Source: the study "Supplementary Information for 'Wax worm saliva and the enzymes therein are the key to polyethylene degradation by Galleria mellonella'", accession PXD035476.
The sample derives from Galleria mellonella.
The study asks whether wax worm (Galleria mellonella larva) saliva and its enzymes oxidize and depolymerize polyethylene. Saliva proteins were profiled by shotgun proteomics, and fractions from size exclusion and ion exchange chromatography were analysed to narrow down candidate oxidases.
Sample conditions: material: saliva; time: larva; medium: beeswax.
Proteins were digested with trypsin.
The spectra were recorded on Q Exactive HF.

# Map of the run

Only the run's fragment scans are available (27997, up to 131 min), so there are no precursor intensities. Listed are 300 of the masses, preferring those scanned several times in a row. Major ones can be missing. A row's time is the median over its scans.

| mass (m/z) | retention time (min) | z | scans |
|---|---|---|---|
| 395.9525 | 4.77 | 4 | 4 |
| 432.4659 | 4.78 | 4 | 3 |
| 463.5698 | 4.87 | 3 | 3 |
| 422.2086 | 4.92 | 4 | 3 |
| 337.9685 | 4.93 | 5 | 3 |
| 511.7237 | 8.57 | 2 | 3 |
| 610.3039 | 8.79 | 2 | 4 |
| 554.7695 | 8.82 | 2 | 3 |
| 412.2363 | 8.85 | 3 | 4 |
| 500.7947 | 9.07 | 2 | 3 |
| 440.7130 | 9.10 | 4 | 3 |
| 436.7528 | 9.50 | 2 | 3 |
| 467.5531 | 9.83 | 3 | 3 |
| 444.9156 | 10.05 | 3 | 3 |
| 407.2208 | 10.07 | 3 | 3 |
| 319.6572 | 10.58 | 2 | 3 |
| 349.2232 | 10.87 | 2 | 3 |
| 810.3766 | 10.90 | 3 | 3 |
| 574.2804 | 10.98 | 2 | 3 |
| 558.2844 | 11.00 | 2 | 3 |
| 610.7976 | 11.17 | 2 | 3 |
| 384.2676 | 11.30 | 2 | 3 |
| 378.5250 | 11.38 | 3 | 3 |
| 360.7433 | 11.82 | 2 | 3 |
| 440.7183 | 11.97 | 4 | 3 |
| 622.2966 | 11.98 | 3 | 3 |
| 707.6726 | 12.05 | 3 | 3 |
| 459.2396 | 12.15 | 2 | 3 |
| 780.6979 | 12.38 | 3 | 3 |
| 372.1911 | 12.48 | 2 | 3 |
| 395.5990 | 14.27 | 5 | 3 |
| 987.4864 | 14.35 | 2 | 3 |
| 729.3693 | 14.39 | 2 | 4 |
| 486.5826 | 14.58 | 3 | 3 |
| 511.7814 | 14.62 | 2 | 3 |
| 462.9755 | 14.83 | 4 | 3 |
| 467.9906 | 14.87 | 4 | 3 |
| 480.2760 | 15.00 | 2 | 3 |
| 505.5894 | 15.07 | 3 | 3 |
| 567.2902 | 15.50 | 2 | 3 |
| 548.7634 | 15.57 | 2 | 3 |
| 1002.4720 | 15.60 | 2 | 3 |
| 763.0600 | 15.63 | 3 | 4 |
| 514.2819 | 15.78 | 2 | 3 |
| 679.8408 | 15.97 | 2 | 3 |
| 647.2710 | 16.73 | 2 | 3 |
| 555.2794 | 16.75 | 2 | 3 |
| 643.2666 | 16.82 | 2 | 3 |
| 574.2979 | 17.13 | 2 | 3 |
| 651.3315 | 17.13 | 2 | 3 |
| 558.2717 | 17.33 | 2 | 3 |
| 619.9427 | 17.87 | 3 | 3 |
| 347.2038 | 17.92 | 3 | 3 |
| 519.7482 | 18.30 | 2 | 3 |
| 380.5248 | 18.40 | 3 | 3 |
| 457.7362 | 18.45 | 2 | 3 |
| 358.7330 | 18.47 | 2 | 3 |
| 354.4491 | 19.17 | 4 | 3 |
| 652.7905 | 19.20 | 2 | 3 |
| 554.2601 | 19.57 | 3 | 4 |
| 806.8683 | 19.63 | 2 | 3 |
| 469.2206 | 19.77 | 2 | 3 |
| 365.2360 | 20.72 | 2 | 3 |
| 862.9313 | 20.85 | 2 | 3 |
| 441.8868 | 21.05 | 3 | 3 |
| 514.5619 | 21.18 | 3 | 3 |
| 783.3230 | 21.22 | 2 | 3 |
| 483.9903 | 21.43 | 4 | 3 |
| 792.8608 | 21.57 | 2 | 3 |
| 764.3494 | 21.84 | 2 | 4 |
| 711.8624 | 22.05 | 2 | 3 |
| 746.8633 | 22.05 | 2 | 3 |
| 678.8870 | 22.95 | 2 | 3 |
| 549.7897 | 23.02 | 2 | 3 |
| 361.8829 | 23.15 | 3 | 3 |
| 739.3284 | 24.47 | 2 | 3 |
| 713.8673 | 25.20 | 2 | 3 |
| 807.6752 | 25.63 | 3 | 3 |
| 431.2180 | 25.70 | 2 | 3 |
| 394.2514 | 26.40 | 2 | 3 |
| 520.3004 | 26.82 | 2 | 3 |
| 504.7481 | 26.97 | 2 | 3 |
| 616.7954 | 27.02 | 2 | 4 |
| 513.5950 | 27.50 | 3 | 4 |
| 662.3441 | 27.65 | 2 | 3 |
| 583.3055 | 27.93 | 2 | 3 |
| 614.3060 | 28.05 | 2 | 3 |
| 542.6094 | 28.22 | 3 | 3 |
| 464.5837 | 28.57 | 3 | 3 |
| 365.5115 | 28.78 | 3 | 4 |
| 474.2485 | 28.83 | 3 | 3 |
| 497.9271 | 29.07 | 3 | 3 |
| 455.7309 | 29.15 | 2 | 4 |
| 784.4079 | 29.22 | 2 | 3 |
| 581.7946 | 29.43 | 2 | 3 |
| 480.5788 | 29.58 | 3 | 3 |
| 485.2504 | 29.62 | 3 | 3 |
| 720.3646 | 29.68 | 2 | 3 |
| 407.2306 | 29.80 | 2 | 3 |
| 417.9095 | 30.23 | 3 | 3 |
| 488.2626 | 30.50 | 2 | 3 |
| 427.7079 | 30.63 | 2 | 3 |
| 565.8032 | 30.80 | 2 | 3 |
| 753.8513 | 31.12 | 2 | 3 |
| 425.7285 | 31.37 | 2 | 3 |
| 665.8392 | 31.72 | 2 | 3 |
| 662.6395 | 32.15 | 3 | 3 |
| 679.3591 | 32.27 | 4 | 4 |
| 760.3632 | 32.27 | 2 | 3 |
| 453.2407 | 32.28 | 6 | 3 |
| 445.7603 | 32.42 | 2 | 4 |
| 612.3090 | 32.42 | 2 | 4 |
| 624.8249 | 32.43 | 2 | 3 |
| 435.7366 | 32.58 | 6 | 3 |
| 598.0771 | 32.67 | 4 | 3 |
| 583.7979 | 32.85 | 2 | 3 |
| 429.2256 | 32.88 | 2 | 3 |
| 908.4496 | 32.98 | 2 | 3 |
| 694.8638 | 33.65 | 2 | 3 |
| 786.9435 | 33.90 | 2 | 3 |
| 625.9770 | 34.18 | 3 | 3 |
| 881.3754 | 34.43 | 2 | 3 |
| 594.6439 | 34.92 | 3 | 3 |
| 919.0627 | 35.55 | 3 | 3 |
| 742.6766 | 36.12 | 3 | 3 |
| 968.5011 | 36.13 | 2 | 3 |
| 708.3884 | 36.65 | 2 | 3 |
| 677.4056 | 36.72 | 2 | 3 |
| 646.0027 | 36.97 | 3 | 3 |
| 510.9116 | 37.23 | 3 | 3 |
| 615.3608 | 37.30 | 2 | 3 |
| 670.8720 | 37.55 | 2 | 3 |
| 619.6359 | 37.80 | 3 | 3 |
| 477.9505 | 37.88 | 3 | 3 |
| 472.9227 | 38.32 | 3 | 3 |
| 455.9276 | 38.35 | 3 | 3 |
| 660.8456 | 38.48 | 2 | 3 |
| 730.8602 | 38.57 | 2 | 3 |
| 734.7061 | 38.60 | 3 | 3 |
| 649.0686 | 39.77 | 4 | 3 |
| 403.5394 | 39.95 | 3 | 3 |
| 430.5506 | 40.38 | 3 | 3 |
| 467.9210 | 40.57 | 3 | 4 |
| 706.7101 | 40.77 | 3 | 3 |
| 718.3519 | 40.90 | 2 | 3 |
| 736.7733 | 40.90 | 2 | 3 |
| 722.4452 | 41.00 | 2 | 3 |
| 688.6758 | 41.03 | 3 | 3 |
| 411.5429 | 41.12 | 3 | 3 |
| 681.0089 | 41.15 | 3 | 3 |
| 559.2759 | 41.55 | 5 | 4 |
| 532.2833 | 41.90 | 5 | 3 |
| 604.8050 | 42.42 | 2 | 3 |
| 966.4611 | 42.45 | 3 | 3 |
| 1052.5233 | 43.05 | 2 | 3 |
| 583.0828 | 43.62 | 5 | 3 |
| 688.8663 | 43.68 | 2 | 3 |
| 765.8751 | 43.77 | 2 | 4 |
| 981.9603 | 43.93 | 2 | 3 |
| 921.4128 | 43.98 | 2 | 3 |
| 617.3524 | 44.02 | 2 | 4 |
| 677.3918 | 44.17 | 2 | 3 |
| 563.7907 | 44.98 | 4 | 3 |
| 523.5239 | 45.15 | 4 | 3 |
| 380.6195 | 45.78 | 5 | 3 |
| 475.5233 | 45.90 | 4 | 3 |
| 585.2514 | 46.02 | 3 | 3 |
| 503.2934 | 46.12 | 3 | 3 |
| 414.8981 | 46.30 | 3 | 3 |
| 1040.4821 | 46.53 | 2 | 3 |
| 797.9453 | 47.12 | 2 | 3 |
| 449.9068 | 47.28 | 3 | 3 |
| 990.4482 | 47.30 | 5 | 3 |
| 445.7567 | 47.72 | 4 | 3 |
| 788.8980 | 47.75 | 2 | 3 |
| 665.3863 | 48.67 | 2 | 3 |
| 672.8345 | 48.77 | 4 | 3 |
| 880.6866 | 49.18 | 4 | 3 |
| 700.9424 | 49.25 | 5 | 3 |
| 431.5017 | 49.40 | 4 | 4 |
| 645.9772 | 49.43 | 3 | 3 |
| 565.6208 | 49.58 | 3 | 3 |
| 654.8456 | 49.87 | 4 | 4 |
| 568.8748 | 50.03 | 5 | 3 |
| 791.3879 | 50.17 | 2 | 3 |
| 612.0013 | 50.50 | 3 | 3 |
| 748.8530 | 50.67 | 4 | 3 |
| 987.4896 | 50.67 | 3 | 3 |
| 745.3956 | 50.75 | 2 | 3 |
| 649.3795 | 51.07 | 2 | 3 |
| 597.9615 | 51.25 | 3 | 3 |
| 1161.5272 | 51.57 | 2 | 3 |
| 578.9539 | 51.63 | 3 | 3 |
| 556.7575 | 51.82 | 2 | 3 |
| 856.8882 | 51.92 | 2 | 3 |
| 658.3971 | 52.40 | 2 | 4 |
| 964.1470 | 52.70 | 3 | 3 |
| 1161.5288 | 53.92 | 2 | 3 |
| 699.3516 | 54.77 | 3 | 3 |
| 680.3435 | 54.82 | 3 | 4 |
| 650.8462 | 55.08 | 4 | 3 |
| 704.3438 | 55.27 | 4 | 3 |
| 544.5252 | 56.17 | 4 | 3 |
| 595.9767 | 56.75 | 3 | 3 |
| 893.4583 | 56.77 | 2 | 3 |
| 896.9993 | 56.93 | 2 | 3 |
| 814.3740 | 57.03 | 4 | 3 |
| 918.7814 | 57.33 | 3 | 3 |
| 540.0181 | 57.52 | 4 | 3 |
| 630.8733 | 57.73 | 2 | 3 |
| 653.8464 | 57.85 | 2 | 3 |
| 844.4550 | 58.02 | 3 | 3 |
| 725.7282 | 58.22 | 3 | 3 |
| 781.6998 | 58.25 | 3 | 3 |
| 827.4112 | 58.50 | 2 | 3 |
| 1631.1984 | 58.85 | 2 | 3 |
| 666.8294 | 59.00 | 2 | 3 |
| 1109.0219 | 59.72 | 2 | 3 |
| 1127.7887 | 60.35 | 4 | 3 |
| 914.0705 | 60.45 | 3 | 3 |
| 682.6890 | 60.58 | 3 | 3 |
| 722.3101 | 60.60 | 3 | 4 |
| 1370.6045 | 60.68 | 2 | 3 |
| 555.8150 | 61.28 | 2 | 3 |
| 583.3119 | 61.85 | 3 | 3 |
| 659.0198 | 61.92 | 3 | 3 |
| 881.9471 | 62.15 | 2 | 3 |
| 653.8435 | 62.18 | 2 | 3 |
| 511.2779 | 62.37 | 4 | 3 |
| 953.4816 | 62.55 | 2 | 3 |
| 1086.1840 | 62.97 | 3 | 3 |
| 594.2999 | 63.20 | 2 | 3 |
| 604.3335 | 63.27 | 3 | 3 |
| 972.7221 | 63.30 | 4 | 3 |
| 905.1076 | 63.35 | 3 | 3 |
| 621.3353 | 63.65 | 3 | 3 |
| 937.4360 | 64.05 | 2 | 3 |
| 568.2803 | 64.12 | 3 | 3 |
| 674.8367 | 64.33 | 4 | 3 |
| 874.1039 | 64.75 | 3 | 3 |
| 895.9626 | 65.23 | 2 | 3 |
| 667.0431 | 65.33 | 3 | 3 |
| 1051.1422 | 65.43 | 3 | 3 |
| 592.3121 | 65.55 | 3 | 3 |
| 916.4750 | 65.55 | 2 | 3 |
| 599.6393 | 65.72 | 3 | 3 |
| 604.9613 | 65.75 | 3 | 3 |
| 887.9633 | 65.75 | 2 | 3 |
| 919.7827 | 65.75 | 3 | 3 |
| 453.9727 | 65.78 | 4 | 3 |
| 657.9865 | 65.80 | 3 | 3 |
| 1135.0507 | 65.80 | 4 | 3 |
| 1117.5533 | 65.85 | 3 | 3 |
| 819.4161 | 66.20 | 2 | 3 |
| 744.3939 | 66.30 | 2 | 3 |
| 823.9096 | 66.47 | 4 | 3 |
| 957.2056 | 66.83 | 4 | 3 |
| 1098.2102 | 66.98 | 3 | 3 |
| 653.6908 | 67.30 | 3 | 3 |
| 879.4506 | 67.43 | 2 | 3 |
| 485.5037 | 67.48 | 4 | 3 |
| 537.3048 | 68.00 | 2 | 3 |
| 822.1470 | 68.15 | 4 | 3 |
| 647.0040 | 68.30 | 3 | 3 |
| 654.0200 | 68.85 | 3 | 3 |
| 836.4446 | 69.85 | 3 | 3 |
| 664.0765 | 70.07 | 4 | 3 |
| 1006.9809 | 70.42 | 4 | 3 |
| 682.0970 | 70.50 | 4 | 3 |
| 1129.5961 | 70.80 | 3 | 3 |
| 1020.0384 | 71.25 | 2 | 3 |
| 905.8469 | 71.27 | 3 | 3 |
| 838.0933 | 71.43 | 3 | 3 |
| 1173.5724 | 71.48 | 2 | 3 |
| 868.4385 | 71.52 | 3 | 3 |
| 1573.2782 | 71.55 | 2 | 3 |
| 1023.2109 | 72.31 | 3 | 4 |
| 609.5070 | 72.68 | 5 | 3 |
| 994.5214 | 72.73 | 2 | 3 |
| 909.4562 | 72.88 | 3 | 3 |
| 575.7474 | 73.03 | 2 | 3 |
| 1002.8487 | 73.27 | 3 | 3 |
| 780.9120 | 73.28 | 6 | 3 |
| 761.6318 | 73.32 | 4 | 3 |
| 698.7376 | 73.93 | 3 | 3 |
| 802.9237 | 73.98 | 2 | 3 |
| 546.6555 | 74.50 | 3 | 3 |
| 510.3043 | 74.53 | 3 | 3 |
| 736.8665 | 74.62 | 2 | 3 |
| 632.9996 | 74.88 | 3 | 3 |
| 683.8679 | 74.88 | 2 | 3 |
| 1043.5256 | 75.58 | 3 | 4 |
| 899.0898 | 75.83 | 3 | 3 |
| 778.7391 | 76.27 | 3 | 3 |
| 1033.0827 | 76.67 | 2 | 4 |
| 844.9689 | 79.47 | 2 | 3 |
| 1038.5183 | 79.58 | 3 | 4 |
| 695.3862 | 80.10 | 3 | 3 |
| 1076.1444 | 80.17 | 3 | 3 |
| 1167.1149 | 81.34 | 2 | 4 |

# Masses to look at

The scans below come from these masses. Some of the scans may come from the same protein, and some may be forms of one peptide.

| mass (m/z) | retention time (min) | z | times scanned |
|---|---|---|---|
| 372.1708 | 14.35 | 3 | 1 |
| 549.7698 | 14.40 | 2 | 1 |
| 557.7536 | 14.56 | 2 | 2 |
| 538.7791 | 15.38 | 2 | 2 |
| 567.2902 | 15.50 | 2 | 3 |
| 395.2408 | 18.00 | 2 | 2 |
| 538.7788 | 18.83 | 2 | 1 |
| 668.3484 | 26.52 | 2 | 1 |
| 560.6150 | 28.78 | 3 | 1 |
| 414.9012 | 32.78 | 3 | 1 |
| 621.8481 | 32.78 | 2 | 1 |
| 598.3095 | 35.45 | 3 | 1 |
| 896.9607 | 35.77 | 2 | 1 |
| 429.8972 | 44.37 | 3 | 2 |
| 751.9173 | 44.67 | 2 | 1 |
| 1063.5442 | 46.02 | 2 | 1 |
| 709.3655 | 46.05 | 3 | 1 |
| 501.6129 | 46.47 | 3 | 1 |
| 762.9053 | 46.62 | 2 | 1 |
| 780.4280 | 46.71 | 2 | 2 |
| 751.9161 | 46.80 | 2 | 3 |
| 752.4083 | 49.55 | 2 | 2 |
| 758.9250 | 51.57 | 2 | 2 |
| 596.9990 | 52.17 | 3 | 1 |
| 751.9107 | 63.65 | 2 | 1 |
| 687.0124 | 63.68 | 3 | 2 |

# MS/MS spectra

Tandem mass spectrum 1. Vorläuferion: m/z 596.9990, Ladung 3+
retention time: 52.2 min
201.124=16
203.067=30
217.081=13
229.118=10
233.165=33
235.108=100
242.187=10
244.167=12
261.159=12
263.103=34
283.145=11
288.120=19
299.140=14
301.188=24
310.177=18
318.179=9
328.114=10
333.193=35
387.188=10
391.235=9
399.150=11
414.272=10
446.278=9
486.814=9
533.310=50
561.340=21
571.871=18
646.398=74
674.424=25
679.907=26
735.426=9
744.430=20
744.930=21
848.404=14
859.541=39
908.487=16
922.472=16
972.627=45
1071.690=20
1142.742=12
Best hit: SDVESEAVIK[Carbamidomethyl]IFIGPK
Assignment confidence: 0.90
From: Arylphorin-like (LOC113516215, A0ABM3N0F0)
Fragment annotation:
244.167,y2
301.188,y3
414.272,y4
561.340,y5
674.424,y6
859.541,y7
972.627,y8
486.814,y8 2+
1071.690,y9
1142.742,y10
571.871,y10 2+
679.907,y12 2+
744.430,y13 2+
203.067,b2
735.426,y13-H2O 2+
288.120,internal SEA
387.188,internal SEAV
446.278,internal K[Carbamidomethyl]IF
744.930,y13 2+ isotope

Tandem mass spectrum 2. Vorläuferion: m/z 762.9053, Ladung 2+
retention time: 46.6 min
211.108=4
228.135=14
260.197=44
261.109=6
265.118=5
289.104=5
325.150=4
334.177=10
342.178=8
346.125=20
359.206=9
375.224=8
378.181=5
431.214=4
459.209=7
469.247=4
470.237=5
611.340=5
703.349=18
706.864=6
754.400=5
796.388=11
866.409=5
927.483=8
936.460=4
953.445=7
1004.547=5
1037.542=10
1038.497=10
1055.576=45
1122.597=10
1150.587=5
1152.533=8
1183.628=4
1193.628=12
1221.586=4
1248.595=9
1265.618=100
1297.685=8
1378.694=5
Best hit: not identified

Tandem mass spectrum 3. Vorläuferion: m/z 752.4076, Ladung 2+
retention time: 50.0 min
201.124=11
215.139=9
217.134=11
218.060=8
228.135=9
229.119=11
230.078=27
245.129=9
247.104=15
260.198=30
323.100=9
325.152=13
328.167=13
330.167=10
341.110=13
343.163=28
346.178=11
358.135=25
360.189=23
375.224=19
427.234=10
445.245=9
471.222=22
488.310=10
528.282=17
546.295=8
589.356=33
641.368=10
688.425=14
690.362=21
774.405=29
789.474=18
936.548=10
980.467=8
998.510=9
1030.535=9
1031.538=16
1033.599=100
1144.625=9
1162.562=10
Best hit: LN[Deamidated]NQPFTVTIDIK
Assignment confidence: 0.60
Close rivals: LNN[Deamidated]QPFTVTIDIK (confidence 0.35)
The site of the modification is ambiguous.
From: Arylphorin-like (LOC113516215, A0ABM3N0F0)
Fragment annotation, assuming the first:
260.198,y2
375.224,y3
488.310,y4
589.356,y5
688.425,y6
789.474,y7
936.548,y8
1033.599,y9
229.119,b2
343.163,b3
471.222,b4
1144.625,y10-NH3
325.152,b3-H2O
201.124,a2
215.139,internal TI
217.134,internal PF-CO
230.078,internal N[Deamidated]N
245.129,internal PF
328.167,internal PFT-H2O
330.167,internal TID
346.178,internal PFT
358.135,internal N[Deamidated]NQ
445.245,internal PFTV
546.295,internal PFTVT

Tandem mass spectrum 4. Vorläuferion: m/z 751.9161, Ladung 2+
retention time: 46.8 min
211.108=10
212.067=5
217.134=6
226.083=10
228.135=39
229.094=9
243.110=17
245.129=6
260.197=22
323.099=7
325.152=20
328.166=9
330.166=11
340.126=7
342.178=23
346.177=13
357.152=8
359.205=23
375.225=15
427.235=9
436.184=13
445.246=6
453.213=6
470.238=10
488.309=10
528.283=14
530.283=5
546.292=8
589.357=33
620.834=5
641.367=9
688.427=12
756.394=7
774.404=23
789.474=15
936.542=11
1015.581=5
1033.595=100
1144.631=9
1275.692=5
Best hit: LNNQPFTVTIDIK
Assignment confidence: 0.99
From: Arylphorin-like (LOC113516215, A0ABM3N0F0)
Fragment annotation:
260.197,y2
375.225,y3
488.309,y4
589.357,y5
688.427,y6
789.474,y7
936.542,y8
1033.595,y9
1275.692,y11
228.135,b2
342.178,b3
470.238,b4
1015.581,y9-H2O
1144.631,y10-NH3
211.108,b2-NH3
325.152,b3-NH3
453.213,b4-NH3
217.134,internal PF-CO
229.094,internal NN
243.110,internal NQ
245.129,internal PF
328.166,internal PFT-H2O
330.166,internal TID
346.177,internal PFT
357.152,internal NNQ
445.246,internal PFTV
546.292,internal PFTVT

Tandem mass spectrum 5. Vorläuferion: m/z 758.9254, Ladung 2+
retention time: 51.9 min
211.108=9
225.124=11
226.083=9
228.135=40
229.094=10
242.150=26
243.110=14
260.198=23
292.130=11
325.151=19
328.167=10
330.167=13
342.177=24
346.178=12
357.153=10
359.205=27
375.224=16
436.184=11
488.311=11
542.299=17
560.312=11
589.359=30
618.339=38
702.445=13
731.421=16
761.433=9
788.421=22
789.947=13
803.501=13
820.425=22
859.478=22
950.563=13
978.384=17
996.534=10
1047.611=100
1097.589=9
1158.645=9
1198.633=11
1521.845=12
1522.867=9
Best hit: not identified

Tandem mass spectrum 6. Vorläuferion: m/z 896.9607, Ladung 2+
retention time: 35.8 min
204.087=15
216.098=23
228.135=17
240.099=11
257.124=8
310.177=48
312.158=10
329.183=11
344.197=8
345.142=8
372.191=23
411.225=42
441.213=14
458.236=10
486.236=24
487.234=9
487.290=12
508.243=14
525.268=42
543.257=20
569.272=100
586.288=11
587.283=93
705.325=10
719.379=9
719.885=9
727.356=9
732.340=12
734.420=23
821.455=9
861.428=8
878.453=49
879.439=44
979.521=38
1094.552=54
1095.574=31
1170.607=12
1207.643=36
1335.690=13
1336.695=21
Best hit: LSEQQLDTGSPSYIVR
Assignment confidence: 0.90
From: Arylphorin-like (LOC113516215, A0ABM3N0F0)
Fragment annotation:
734.420,y6
821.455,y7
979.521,y9
1094.552,y10
1207.643,y11
1335.690,y12
586.288,b5
312.158,b3-H2O
345.142,internal SEQ
1336.695,y12 isotope

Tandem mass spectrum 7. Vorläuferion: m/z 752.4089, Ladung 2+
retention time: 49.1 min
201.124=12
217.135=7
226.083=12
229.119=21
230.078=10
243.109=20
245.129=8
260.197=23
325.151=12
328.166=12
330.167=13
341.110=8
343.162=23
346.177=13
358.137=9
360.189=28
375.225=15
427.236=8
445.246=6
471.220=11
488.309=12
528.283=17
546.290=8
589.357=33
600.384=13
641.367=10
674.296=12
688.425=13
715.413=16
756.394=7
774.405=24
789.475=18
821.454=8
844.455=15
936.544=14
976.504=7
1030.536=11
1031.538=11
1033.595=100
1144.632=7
Compared with scan 4, this peptide measures about 0.99 Da heavier. Shared peaks include that scan's y2, y3, y4, y5, y6, y7, y8 and y9. Shifted by that mass: scan 4's b2 to 229.119, b3 to 343.162, b4 to 471.220.
Best hit: LN[Deamidated]NQPFTVTIDIK
Assignment confidence: 0.95
From: Arylphorin-like (LOC113516215, A0ABM3N0F0)
Fragment annotation:
260.197,y2
375.225,y3
488.309,y4
589.357,y5
688.425,y6
789.475,y7
936.544,y8
1033.595,y9
229.119,b2
343.162,b3
471.220,b4
1144.632,y10-NH3
325.151,b3-H2O
201.124,a2
217.135,internal PF-CO
230.078,internal N[Deamidated]N
243.109,internal NQ
245.129,internal PF
328.166,internal PFT-H2O
330.167,internal TID
346.177,internal PFT
358.137,internal N[Deamidated]NQ
445.246,internal PFTV
546.290,internal PFTVT

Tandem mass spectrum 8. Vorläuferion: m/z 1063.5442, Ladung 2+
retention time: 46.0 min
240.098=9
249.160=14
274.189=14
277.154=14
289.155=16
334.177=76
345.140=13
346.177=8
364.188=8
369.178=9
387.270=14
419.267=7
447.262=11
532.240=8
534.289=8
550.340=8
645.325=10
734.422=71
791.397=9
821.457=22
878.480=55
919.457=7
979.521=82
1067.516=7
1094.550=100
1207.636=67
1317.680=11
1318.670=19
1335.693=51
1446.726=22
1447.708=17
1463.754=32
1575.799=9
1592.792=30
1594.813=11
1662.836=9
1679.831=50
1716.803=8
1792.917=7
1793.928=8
Relative to scan 6, the neutral mass is about 333.17 Da heavier. Shared peaks include that scan's y6, y7, y9, y10, y11 and y12. Shifted by that mass: that scan's b5 to 919.457 (b8 here).
Best hit: AVYLSEQQLDTGSPSYIVR
Assignment confidence: 0.99
From: Arylphorin-like (LOC113516215, A0ABM3N0F0)
Fragment annotation:
274.189,y2
387.270,y3
550.340,y4
734.422,y6
821.457,y7
878.480,y8
979.521,y9
1094.550,y10
1207.636,y11
1335.693,y12
1463.754,y13
1592.792,y14
1679.831,y15
1792.917,y16
334.177,b3
447.262,b4
534.289,b5
791.397,b7
919.457,b8
1317.680,y12-H2O
1318.670,y12-NH3
1446.726,y13-NH3
645.325,b6-H2O
419.267,a4
249.160,internal YL-CO
277.154,internal YL
345.140,internal SEQ
346.177,internal YLS-H2O
364.188,internal YLS
1793.928,y16 isotope

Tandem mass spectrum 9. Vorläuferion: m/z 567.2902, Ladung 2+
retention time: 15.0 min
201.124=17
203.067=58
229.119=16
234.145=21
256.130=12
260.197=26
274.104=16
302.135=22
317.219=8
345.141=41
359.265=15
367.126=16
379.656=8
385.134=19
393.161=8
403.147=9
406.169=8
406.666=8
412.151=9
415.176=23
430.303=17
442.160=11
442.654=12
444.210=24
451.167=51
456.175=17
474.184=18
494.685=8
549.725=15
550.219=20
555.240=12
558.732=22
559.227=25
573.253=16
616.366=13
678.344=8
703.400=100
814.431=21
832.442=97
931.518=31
Best hit: SDVESE[Carbamidomethyl]AVIK
Assignment confidence: 0.90
From: Arylphorin-like (LOC113516215, A0ABM3N0F0)
Fragment annotation:
260.197,y2
359.265,y3
430.303,y4
616.366,y5
703.400,y6
832.442,y7
931.518,y8
203.067,b2
302.135,b3
814.431,y7-H2O
201.124,internal VE-CO
229.119,internal VE
274.104,internal SE[Carbamidomethyl]
345.141,internal SE[Carbamidomethyl]A
385.134,internal ESE[Carbamidomethyl]-H2O
403.147,internal ESE[Carbamidomethyl]
444.210,internal SE[Carbamidomethyl]AV
474.184,internal ESE[Carbamidomethyl]A

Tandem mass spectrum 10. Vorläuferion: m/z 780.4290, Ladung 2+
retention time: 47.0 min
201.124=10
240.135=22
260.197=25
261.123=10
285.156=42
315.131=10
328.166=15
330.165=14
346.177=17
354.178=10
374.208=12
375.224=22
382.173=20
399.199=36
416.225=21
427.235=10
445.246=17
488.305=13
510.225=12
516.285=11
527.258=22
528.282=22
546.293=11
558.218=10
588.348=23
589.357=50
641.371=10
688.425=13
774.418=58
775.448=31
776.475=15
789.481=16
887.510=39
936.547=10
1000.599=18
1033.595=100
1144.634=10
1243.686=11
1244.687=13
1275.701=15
Compared with scan 4, this peptide measures about 57.03 Da heavier. The peaks in common include scan 4's y2, y3, y4, y5, y6, y8, y9 and y11. Shifted by that mass: that scan's b2 to 285.156, b3 to 399.199, b4 to 527.258.
Best hit: [Carbamidomethyl]-LNNQPFTVTIDIK
Assignment confidence: 0.60
From: Arylphorin-like (LOC113516215, A0ABM3N0F0), if the peptide is right
Fragment annotation:
260.197,y2
375.224,y3
488.305,y4
589.357,y5
688.425,y6
936.547,y8
1033.595,y9
1275.701,y11
285.156,b2
399.199,b3
527.258,b4
1144.634,y10-NH3
382.173,b3-NH3
201.124,internal TV
328.166,internal PFT-H2O
330.165,internal TID
346.177,internal PFT
445.246,internal PFTV
546.293,internal PFTVT

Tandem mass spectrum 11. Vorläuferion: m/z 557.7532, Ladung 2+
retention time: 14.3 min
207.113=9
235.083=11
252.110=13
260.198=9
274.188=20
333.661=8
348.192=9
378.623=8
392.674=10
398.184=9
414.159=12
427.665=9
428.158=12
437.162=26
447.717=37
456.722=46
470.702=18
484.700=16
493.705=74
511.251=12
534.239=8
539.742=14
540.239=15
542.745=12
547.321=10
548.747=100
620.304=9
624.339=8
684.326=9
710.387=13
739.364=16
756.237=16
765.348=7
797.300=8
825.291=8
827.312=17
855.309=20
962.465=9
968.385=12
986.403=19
Best hit: SDVESEAVIK with a calcium ion in place of two protons (+37.947 Da); the site is not settled
Assignment confidence: 0.90
From: Arylphorin-like (LOC113516215, A0ABM3N0F0)
Fragment annotation:
260.198,y2
684.326,y6
456.722,y8 2+
756.237,b7
855.309,b8
968.385,b9
333.661,y6-H2O 2+
398.184,y7-H2O 2+
447.717,y8-H2O 2+
827.312,a8
548.747,p-H2O 2+

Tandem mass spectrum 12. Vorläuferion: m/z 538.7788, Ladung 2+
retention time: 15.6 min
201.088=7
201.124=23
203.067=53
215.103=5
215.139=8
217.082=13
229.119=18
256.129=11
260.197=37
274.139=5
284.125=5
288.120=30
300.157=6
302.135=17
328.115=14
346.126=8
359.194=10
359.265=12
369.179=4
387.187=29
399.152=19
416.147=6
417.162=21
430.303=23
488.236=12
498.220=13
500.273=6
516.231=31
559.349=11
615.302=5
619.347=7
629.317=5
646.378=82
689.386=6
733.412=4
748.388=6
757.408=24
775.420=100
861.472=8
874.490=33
Compared with scan 9, the neutral mass is about 57.02 Da lighter. Shared peaks include that scan's b2, b3, y2, y3 and y4. Shifted by that mass: scan 9's y5 to 559.349, y6 to 646.378, y7 to 775.420, y8 to 874.490.
Best hit: SDVESEAVIK
Assignment confidence: 0.99
From: Arylphorin-like (LOC113516215, A0ABM3N0F0)
Fragment annotation:
260.197,y2
359.265,y3
430.303,y4
559.349,y5
646.378,y6
775.420,y7
874.490,y8
203.067,b2
302.135,b3
757.408,y7-H2O
284.125,b3-H2O
274.139,a3
201.088,internal EA
201.124,internal VE-CO
215.103,internal DV
217.082,internal ES
229.119,internal VE
288.120,internal SEA
300.157,internal EAV
328.115,internal ESE-H2O
346.126,internal ESE
387.187,internal SEAV
417.162,internal ESEA

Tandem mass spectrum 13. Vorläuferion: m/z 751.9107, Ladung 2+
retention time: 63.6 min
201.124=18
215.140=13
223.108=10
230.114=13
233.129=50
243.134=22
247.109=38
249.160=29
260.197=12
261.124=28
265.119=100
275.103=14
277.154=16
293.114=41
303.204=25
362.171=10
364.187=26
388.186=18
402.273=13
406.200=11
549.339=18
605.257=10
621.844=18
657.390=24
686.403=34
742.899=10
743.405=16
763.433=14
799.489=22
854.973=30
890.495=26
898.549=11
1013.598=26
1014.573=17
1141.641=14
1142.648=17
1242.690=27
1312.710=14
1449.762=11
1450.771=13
Best hit: PYTQDVLHFVGVK
Assignment confidence: 0.90
From: Arylphorin-like (LOC113516215, A0ABM3N0F0)
Fragment annotation:
303.204,y3
402.273,y4
549.339,y5
686.403,y6
799.489,y7
898.549,y8
1013.598,y9
1141.641,y10
1242.690,y11
621.844,y11 2+
261.124,b2
362.171,b3
605.257,b5
233.129,a2
742.899,p-H2O 2+
743.405,p-NH3 2+
1142.648,y10 isotope

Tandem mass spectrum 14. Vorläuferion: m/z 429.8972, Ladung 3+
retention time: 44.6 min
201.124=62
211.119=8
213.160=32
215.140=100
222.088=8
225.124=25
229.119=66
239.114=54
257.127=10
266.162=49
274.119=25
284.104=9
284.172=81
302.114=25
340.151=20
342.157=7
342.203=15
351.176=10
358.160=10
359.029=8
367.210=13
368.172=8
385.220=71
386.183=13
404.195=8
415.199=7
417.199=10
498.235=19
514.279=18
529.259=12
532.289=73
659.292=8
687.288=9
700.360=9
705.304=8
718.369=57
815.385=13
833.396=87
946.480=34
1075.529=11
Best hit: LVEIDWFTHK
Assignment confidence: 0.99
From: Arylphorin-like (LOC113516215, A0ABM3N0F0)
Fragment annotation:
284.172,y2
385.220,y3
532.289,y4
718.369,y5
833.396,y6
417.199,y6 2+
946.480,y7
1075.529,y8
213.160,b2
342.203,b3
266.162,y2-H2O
367.210,y3-H2O
514.279,y4-H2O
700.360,y5-H2O
351.176,y5-NH3 2+
815.385,y6-H2O
529.259,y8-H2O 2+
201.124,internal VE-CO
211.119,internal TH-CO
229.119,internal VE
239.114,internal TH
274.119,internal DW-CO
302.114,internal DW
340.151,internal EID-H2O
358.160,internal EID
368.172,internal FTH-H2O
386.183,internal FTH
415.199,internal IDW

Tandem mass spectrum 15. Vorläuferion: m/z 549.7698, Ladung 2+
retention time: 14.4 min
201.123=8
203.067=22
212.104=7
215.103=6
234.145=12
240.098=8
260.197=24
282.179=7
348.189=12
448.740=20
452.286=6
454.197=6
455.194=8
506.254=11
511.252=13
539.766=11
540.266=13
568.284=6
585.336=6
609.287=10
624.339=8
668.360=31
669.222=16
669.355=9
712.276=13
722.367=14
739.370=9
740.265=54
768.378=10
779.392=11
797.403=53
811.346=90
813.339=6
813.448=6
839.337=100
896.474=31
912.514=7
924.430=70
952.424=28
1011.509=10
Relative to scan 12, the neutral mass is about 21.98 Da heavier. The peaks in common include scan 12's b2 and y2. Moved by the same mass: scan 12's y6 to 668.360, y7 to 797.403, y8 to 896.474.
Best hit: SDVESEAVIK and a sodium ion in place of a proton (+21.982 Da), position not fixed by the fragments
Assignment confidence: 0.90
From: Arylphorin-like (LOC113516215, A0ABM3N0F0)
Fragment annotation:
260.197,y2
668.360,y6
797.403,y7
896.474,y8
448.740,y8 2+
506.254,y9 2+
203.067,b2
740.265,b7
839.337,b8
952.424,b9
779.392,y7-H2O
712.276,a7
811.346,a8
924.430,a9
215.103,internal DV

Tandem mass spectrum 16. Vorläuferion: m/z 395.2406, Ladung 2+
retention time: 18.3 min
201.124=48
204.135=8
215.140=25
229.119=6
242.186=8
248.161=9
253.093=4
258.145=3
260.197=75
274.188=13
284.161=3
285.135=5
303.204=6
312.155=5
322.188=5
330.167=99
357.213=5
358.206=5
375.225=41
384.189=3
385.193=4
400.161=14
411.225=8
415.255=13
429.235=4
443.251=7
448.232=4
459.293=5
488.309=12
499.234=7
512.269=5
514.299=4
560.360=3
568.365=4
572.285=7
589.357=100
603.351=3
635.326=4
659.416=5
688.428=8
Compared with scan 4, the neutral mass is about 713.35 Da lighter. Recurring here: that scan's y2, y3, y4, y5 and y6.
Best hit: TVTIDIK
Assignment confidence: 0.99
From: Arylphorin-like (LOC113516215, A0ABM3N0F0)
Fragment annotation:
260.197,y2
375.225,y3
488.309,y4
589.357,y5
688.428,y6
201.124,b2
415.255,b4
242.186,y2-H2O
357.213,y3-H2O
284.161,b3-H2O
512.269,b5-H2O
215.140,internal TI
229.119,internal ID
312.155,internal TID-H2O
330.167,internal TID
429.235,internal VTID
443.251,internal TIDI

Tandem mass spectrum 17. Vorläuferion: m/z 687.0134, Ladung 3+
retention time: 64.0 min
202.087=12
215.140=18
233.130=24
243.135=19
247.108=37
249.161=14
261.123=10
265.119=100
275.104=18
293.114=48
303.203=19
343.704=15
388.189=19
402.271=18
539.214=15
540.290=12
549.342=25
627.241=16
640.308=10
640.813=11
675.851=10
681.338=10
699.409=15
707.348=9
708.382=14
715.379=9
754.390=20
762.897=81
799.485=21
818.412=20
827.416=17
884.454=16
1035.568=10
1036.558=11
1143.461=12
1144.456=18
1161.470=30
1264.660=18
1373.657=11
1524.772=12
Against scan 13, the neutral mass is about 556.21 Da heavier. Shared peaks include that scan's y3, y4, y5 and y7. Moved by the same mass: that scan's b5 to 1161.470 (b9 here).
Best hit: EYLEPYTQDVLHFVGVK plus a sodium ion in place of a proton (+21.982 Da), site not determined
Assignment confidence: 0.90
From: Arylphorin-like (LOC113516215, A0ABM3N0F0)
Fragment annotation:
303.203,y3
402.271,y4
549.342,y5
343.704,y6 2+
799.485,y7
1035.568,y9
1264.660,y11
1524.772,y13
762.897,y13 2+
827.416,y14 2+
293.114,b2
1161.470,b9
754.390,y13-NH3 2+
818.412,y14-H2O 2+
275.104,b2-H2O
388.189,b3-H2O
1143.461,b9-H2O
1144.456,b9-NH3
265.119,a2
681.338,p-NH3 3+
215.140,internal LE-CO
233.130,internal PY-CO
243.135,internal LE
261.123,internal PY
627.241,internal PYTQD[Cation:Na]

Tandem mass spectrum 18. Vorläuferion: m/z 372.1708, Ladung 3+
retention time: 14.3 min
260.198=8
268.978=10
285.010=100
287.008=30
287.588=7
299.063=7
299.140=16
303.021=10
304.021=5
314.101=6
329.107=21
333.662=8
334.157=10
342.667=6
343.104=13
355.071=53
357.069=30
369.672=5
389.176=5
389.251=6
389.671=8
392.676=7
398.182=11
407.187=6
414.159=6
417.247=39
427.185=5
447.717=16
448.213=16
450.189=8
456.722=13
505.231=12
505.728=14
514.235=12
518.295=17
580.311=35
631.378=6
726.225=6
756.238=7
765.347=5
Same neutral mass as scan 11, in a different charge state and at about the same time. A modification may sit on another residue here, which would move the fragments between the two sites. The peaks in common include that scan's b7, y2 and y8 2+.
Best hit: SDVESEAVIK + a calcium ion in place of two protons (+37.947 Da) (site open)
Assignment confidence: 0.90
From: Arylphorin-like (LOC113516215, A0ABM3N0F0)
Fragment annotation:
260.198,y2
407.187,y7 2+
456.722,y8 2+
514.235,y9 2+
756.238,b7
398.182,y7-H2O 2+
447.717,y8-H2O 2+
448.213,y8-NH3 2+
505.231,y9-H2O 2+
505.728,y9-NH3 2+

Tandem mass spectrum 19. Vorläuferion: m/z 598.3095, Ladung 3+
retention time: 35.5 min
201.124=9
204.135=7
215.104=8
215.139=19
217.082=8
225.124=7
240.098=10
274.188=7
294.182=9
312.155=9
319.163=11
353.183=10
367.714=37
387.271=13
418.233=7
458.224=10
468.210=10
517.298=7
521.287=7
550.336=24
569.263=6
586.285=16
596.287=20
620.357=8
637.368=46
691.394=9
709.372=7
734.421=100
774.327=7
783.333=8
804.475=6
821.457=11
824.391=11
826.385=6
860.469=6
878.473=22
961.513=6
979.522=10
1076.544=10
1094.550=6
The same neutral mass as scan 6, in a different charge state and at about the same time. Shared peaks include scan 6's b5, y6, y7, y9 and y10.
Best hit: LSEQQLDTGSPSYIVR
Assignment confidence: 0.99
From: Arylphorin-like (LOC113516215, A0ABM3N0F0)
Fragment annotation:
274.188,y2
387.271,y3
550.336,y4
637.368,y5
734.421,y6
367.714,y6 2+
821.457,y7
878.473,y8
979.522,y9
1094.550,y10
201.124,b2
458.224,b4
586.285,b5
860.469,y8-H2O
961.513,y9-H2O
1076.544,y10-H2O
312.155,b3-H2O
569.263,b5-NH3
217.082,internal SE

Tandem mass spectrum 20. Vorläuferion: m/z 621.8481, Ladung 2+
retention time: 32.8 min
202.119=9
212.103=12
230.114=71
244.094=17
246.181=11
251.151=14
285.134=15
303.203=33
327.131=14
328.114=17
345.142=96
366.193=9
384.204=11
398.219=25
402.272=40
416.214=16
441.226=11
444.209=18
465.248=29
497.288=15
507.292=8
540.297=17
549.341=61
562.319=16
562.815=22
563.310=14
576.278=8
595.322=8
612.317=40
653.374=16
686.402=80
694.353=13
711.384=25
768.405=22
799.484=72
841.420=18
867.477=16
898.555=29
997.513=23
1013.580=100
Against scan 13, this peptide measures about 260.13 Da lighter. Shared peaks include that scan's y3, y4, y5, y6, y7, y8 and y9.
Best hit: TQDVLHFVGVK
Assignment confidence: 0.99
From: Arylphorin-like (LOC113516215, A0ABM3N0F0)
Fragment annotation:
246.181,y2
303.203,y3
402.272,y4
549.341,y5
686.402,y6
799.484,y7
898.555,y8
1013.580,y9
507.292,y9 2+
230.114,b2
345.142,b3
444.209,b4
694.353,b6
841.420,b7
997.513,b9
562.319,y10-H2O 2+
562.815,y10-NH3 2+
212.103,b2-H2O
327.131,b3-H2O
328.114,b3-NH3
202.119,a2
416.214,a4
244.094,internal QD
251.151,internal LH
285.134,internal HF
384.204,internal HFV
398.219,internal LHF
441.226,internal HFVG
465.248,internal DVLH
497.288,internal VLHF

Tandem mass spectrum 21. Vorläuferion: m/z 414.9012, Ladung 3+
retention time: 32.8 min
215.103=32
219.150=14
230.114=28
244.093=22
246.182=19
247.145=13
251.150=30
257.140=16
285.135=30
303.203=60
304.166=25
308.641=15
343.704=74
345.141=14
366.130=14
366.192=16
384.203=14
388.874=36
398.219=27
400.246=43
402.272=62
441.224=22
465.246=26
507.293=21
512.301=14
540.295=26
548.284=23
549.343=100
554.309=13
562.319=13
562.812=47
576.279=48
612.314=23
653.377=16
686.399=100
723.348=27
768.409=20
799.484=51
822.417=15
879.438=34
The same neutral mass as scan 20, at another charge and at about the same time. Recurring here: that scan's b3, y2, y3, y4, y5, y6, y7 and y9 2+.
Best hit: TQDVLHFVGVK
Assignment confidence: 0.99
From: Arylphorin-like (LOC113516215, A0ABM3N0F0)
Fragment annotation:
246.182,y2
303.203,y3
402.272,y4
549.343,y5
686.399,y6
343.704,y6 2+
799.484,y7
400.246,y7 2+
507.293,y9 2+
230.114,b2
345.141,b3
562.319,y10-H2O 2+
562.812,y10-NH3 2+
215.103,internal DV
219.150,internal FV-CO
244.093,internal QD
247.145,internal FV
251.150,internal LH
257.140,internal HF-CO
285.135,internal HF
304.166,internal FVG
384.203,internal HFV
398.219,internal LHF
441.224,internal HFVG
465.246,internal DVLH

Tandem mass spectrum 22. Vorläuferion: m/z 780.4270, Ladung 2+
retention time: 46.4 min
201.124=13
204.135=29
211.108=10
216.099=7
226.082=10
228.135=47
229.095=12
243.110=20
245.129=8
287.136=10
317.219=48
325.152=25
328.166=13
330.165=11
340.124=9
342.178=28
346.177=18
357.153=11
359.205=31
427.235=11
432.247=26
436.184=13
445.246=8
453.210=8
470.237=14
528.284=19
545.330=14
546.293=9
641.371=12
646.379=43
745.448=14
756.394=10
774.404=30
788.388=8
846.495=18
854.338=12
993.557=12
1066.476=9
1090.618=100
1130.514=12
Best hit: unassigned

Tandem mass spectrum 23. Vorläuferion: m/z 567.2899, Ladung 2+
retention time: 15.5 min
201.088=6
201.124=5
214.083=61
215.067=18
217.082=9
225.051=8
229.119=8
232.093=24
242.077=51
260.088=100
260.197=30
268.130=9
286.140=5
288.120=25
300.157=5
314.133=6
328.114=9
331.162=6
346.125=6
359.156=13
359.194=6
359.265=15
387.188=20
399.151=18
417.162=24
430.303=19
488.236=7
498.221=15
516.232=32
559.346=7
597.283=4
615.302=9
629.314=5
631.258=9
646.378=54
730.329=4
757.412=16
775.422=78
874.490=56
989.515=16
The same precursor as scan 9. A modification may sit on another residue here, which would move the fragments between the two sites. Shared peaks include scan 9's y2, y3 and y4.
Best hit: [Carbamidomethyl]-SDVESEAVIK
Assignment confidence: 0.85
From: Arylphorin-like (LOC113516215, A0ABM3N0F0)
Fragment annotation:
260.197,y2
359.265,y3
430.303,y4
559.346,y5
646.378,y6
775.422,y7
874.490,y8
989.515,y9
260.088,b2
359.156,b3
757.412,y7-H2O
242.077,b2-H2O
232.093,a2
331.162,a3
201.088,internal EA
201.124,internal VE-CO
217.082,internal ES
229.119,internal VE
288.120,internal SEA
300.157,internal EAV
328.114,internal ESE-H2O
346.125,internal ESE
387.188,internal SEAV
417.162,internal ESEA

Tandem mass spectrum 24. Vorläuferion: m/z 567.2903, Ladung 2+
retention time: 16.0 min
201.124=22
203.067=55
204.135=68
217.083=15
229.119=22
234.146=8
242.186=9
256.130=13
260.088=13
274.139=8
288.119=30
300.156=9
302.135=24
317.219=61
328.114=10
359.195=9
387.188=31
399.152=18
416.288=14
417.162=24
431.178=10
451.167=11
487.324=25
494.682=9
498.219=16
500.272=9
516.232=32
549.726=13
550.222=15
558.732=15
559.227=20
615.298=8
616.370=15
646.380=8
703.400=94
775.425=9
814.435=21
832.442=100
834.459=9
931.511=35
Best hit: no peptide assigned

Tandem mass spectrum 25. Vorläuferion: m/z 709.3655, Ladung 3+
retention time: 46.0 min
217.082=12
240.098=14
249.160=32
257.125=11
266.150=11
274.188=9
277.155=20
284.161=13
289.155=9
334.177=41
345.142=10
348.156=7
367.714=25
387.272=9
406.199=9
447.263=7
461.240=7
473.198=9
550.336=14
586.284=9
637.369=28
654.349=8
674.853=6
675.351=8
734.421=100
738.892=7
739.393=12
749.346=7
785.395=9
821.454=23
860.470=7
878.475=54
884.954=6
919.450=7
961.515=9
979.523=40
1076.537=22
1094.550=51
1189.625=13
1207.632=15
Same neutral mass as scan 8, in a different charge state and at about the same time. Recurring here: that scan's y3, y4, y6, y7, y8, y9, y10 and y11.
Best hit: AVYLSEQQLDTGSPSYIVR
Assignment confidence: 0.99
From: Arylphorin-like (LOC113516215, A0ABM3N0F0)
Fragment annotation:
274.188,y2
387.272,y3
550.336,y4
637.369,y5
734.421,y6
367.714,y6 2+
821.454,y7
878.475,y8
979.523,y9
1094.550,y10
1207.632,y11
334.177,b3
447.263,b4
919.450,b8
860.470,y8-H2O
961.515,y9-H2O
1076.537,y10-H2O
1189.625,y11-H2O
217.082,internal SE
249.160,internal YL-CO
257.125,internal QQ
277.155,internal YL
345.142,internal SEQ
348.156,internal PSY
461.240,internal PSYI
473.198,internal SEQQ

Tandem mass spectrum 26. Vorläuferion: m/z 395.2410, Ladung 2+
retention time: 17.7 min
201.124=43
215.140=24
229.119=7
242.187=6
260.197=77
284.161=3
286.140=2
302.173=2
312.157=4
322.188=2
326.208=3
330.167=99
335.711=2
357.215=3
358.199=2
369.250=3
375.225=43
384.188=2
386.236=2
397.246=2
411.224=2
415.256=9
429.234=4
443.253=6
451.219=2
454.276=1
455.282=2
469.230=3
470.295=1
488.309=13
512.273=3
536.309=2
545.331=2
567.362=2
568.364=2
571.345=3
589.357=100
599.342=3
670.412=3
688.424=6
Same precursor as scan 16. The peaks in common include that scan's b2, b4, y2, y3, y4, y5 and y6.
Best hit: TVTIDIK
Assignment confidence: 0.99
From: Arylphorin-like (LOC113516215, A0ABM3N0F0)
Fragment annotation:
260.197,y2
375.225,y3
488.309,y4
589.357,y5
688.424,y6
201.124,b2
302.173,b3
415.256,b4
242.187,y2-H2O
357.215,y3-H2O
358.199,y3-NH3
470.295,y4-H2O
571.345,y5-H2O
670.412,y6-H2O
335.711,y6-H2O 2+
284.161,b3-H2O
397.246,b4-H2O
512.273,b5-H2O
386.236,p-H2O 2+
215.140,internal TI
229.119,internal ID
312.157,internal TID-H2O
330.167,internal TID
429.234,internal VTID
443.253,internal TIDI

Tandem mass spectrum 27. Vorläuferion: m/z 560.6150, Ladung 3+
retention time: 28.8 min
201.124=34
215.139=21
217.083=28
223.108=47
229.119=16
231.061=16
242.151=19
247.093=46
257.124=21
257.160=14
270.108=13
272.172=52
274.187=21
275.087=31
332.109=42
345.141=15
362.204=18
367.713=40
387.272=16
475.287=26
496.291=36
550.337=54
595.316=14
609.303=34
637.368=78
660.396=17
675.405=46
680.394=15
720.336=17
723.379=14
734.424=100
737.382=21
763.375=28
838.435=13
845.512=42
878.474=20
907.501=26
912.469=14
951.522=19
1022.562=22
Relative to scan 19, the neutral mass is about 113.08 Da lighter. The peaks in common include that scan's y2, y3, y4, y5, y6, y6 2+ and y8. Shifted by that mass: that scan's b4 to 345.141 (b3 here).
Best hit: SEQQLDTGSPSYIVR
Assignment confidence: 0.99
From: Arylphorin-like (LOC113516215, A0ABM3N0F0)
Fragment annotation:
274.187,y2
387.272,y3
550.337,y4
637.368,y5
734.424,y6
367.713,y6 2+
878.474,y8
217.083,b2
345.141,b3
257.160,y2-NH3
595.316,y11-H2O 2+
723.379,y13-H2O 2+

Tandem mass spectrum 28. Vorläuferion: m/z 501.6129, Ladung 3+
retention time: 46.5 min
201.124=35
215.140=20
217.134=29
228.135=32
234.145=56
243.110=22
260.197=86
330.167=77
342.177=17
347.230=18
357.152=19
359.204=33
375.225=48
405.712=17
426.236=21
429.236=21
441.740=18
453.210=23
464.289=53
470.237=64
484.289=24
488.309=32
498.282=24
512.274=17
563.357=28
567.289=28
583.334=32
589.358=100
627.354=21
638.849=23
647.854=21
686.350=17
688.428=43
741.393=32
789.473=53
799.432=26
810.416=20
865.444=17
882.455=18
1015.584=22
Same neutral mass as scan 4, at another charge and at about the same time. Shared peaks include that scan's b3, b4, y2, y3, y4, y5, y6 and y7.
Best hit: LNNQPFTVTIDIK
Assignment confidence: 0.99
From: Arylphorin-like (LOC113516215, A0ABM3N0F0)
Fragment annotation:
260.197,y2
375.225,y3
488.309,y4
589.358,y5
688.428,y6
789.473,y7
228.135,b2
342.177,b3
470.237,b4
567.289,b5
1015.584,y9-H2O
453.210,b4-NH3
201.124,internal TV
215.140,internal TI
243.110,internal NQ
330.167,internal TID
357.152,internal NNQ
429.236,internal VTID

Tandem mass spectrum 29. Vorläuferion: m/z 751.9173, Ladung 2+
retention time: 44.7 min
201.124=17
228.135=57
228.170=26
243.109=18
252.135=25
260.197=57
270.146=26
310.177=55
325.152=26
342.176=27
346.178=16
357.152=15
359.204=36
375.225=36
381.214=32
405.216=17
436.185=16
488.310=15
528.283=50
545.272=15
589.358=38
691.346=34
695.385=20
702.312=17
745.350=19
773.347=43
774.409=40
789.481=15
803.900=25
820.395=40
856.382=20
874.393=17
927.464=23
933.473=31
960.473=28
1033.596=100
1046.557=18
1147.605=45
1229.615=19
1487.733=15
Same precursor as scan 4, but 2 min earlier. Recurring here: scan 4's b2, b3, y2, y3, y4, y5, y7 and y9.
Best hit: LNNQPFTVTIDIK
Assignment confidence: 0.99
From: Arylphorin-like (LOC113516215, A0ABM3N0F0)
Fragment annotation:
260.197,y2
375.225,y3
488.310,y4
589.358,y5
789.481,y7
1033.596,y9
228.135,b2
342.176,b3
325.152,b3-NH3
346.178,internal PFT
357.152,internal NNQ

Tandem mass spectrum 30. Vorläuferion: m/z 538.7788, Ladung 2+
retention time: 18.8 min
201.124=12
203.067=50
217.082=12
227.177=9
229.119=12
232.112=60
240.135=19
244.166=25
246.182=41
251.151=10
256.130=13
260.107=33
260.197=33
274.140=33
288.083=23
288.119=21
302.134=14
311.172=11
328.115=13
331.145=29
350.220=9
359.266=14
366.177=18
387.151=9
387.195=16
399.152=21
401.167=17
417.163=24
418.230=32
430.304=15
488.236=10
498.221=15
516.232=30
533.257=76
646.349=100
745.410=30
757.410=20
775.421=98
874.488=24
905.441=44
The same precursor as scan 12, but 3 min later. Shared peaks include that scan's b2, b3, y2, y3, y4, y7 and y8.
Best hit: SDVESEAVIK
Assignment confidence: 0.99
From: Arylphorin-like (LOC113516215, A0ABM3N0F0)
Fragment annotation:
260.197,y2
359.266,y3
430.304,y4
775.421,y7
874.488,y8
203.067,b2
302.134,b3
757.410,y7-H2O
274.140,a3
288.119,internal SEA
417.163,internal ESEA

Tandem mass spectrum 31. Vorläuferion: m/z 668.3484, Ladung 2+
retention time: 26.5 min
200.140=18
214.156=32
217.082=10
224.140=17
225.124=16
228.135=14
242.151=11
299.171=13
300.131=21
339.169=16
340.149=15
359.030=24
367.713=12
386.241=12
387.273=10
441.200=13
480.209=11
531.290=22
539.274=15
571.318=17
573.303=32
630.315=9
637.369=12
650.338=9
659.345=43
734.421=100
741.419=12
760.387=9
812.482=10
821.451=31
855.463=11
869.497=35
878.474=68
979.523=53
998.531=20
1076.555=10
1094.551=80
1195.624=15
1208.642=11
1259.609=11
Against scan 27, the neutral mass is about 344.14 Da lighter. Recurring here: that scan's y3, y5, y6, y6 2+ and y8.
Best hit: QLDTGSPSYIVR
Assignment confidence: 0.99
From: Arylphorin-like (LOC113516215, A0ABM3N0F0)
Fragment annotation:
387.273,y3
637.369,y5
734.421,y6
367.713,y6 2+
821.451,y7
878.474,y8
979.523,y9
1094.551,y10
242.151,b2
224.140,b2-H2O
225.124,b2-NH3
339.169,b3-H2O
340.149,b3-NH3
441.200,b4-NH3
214.156,a2
659.345,p-H2O 2+
217.082,internal DT

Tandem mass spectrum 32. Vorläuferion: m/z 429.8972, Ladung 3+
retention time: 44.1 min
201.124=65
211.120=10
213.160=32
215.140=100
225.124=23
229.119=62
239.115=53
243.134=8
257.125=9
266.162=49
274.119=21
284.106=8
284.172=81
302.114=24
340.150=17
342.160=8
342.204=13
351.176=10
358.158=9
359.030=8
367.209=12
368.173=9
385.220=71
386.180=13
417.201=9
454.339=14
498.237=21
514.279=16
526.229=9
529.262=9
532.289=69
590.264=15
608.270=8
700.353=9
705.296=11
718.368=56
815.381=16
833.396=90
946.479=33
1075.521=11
The same precursor as scan 14. Recurring here: that scan's y2, y3, y4, y5, y6, y6 2+, y7 and y8.
Best hit: LVEIDWFTHK
Assignment confidence: 0.99
From: Arylphorin-like (LOC113516215, A0ABM3N0F0)
Fragment annotation:
284.172,y2
385.220,y3
532.289,y4
718.368,y5
833.396,y6
417.201,y6 2+
946.479,y7
1075.521,y8
213.160,b2
342.204,b3
266.162,y2-H2O
367.209,y3-H2O
514.279,y4-H2O
700.353,y5-H2O
351.176,y5-NH3 2+
815.381,y6-H2O
529.262,y8-H2O 2+
201.124,internal VE-CO
211.120,internal TH-CO
215.140,internal EI-CO
225.124,internal EI-H2O
229.119,internal VE
239.115,internal TH
243.134,internal EI
274.119,internal DW-CO
302.114,internal DW
368.173,internal FTH-H2O
386.180,internal FTH

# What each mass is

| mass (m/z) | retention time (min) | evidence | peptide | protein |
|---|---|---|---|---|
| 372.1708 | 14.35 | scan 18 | SDVESEAVIK plus a calcium ion in place of two protons (+37.947 Da), site not determined | Arylphorin-like (A0ABM3N0F0) |
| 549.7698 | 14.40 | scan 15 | SDVESEAVIK, carrying a sodium ion in place of a proton (+21.982 Da) at an undetermined site | Arylphorin-like (A0ABM3N0F0) |
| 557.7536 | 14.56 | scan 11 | SDVESEAVIK with a calcium ion in place of two protons (+37.947 Da) (unlocalised) | Arylphorin-like (A0ABM3N0F0) |
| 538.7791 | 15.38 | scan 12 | SDVESEAVIK | Arylphorin-like (A0ABM3N0F0) |
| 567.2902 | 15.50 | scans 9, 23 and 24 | SDVESE[Carbamidomethyl]AVIK | Arylphorin-like (A0ABM3N0F0) |
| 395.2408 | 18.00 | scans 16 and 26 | TVTIDIK | Arylphorin-like (A0ABM3N0F0) |
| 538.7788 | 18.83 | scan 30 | SDVESEAVIK | Arylphorin-like (A0ABM3N0F0) |
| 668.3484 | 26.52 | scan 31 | QLDTGSPSYIVR | Arylphorin-like (A0ABM3N0F0) |
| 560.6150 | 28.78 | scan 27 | SEQQLDTGSPSYIVR | Arylphorin-like (A0ABM3N0F0) |
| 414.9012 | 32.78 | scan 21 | TQDVLHFVGVK | Arylphorin-like (A0ABM3N0F0) |
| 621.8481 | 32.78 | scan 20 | TQDVLHFVGVK | Arylphorin-like (A0ABM3N0F0) |
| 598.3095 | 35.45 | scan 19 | LSEQQLDTGSPSYIVR | Arylphorin-like (A0ABM3N0F0) |
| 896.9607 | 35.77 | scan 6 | LSEQQLDTGSPSYIVR | Arylphorin-like (A0ABM3N0F0) |
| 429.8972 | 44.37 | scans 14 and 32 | LVEIDWFTHK | Arylphorin-like (A0ABM3N0F0) |
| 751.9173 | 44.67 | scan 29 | LNNQPFTVTIDIK | Arylphorin-like (A0ABM3N0F0) |
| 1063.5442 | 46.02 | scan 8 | AVYLSEQQLDTGSPSYIVR | Arylphorin-like (A0ABM3N0F0) |
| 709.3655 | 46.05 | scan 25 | AVYLSEQQLDTGSPSYIVR | Arylphorin-like (A0ABM3N0F0) |
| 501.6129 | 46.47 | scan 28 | LNNQPFTVTIDIK | Arylphorin-like (A0ABM3N0F0) |
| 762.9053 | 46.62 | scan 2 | no label | - |
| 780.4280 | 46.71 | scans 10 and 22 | [Carbamidomethyl]-LNNQPFTVTIDIK (uncertain) | Arylphorin-like (A0ABM3N0F0), if the peptide is right |
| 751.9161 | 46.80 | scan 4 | LNNQPFTVTIDIK | Arylphorin-like (A0ABM3N0F0) |
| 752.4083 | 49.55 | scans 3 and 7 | LN[Deamidated]NQPFTVTIDIK | Arylphorin-like (A0ABM3N0F0) |
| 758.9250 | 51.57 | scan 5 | no label | - |
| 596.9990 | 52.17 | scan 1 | SDVESEAVIK[Carbamidomethyl]IFIGPK | Arylphorin-like (A0ABM3N0F0) |
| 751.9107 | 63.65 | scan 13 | PYTQDVLHFVGVK | Arylphorin-like (A0ABM3N0F0) |
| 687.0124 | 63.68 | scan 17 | EYLEPYTQDVLHFVGVK with a sodium ion in place of a proton (+21.982 Da) (unlocalised) | Arylphorin-like (A0ABM3N0F0) |

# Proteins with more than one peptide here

- Scans 1, 3, 4, 6, 7, 8, 9, 11, 12, 13, 14, 15, 16, 17, 18, 19, 20, 21, 23, 25, 26, 27, 28, 29, 30, 31 and 32: 12 peptides of Arylphorin-like (LOC113516215, A0ABM3N0F0). These scans cover residues 444-460, 483-501, 505-533 and 550-559 of its 700 residues. Scan 10 may belong here too.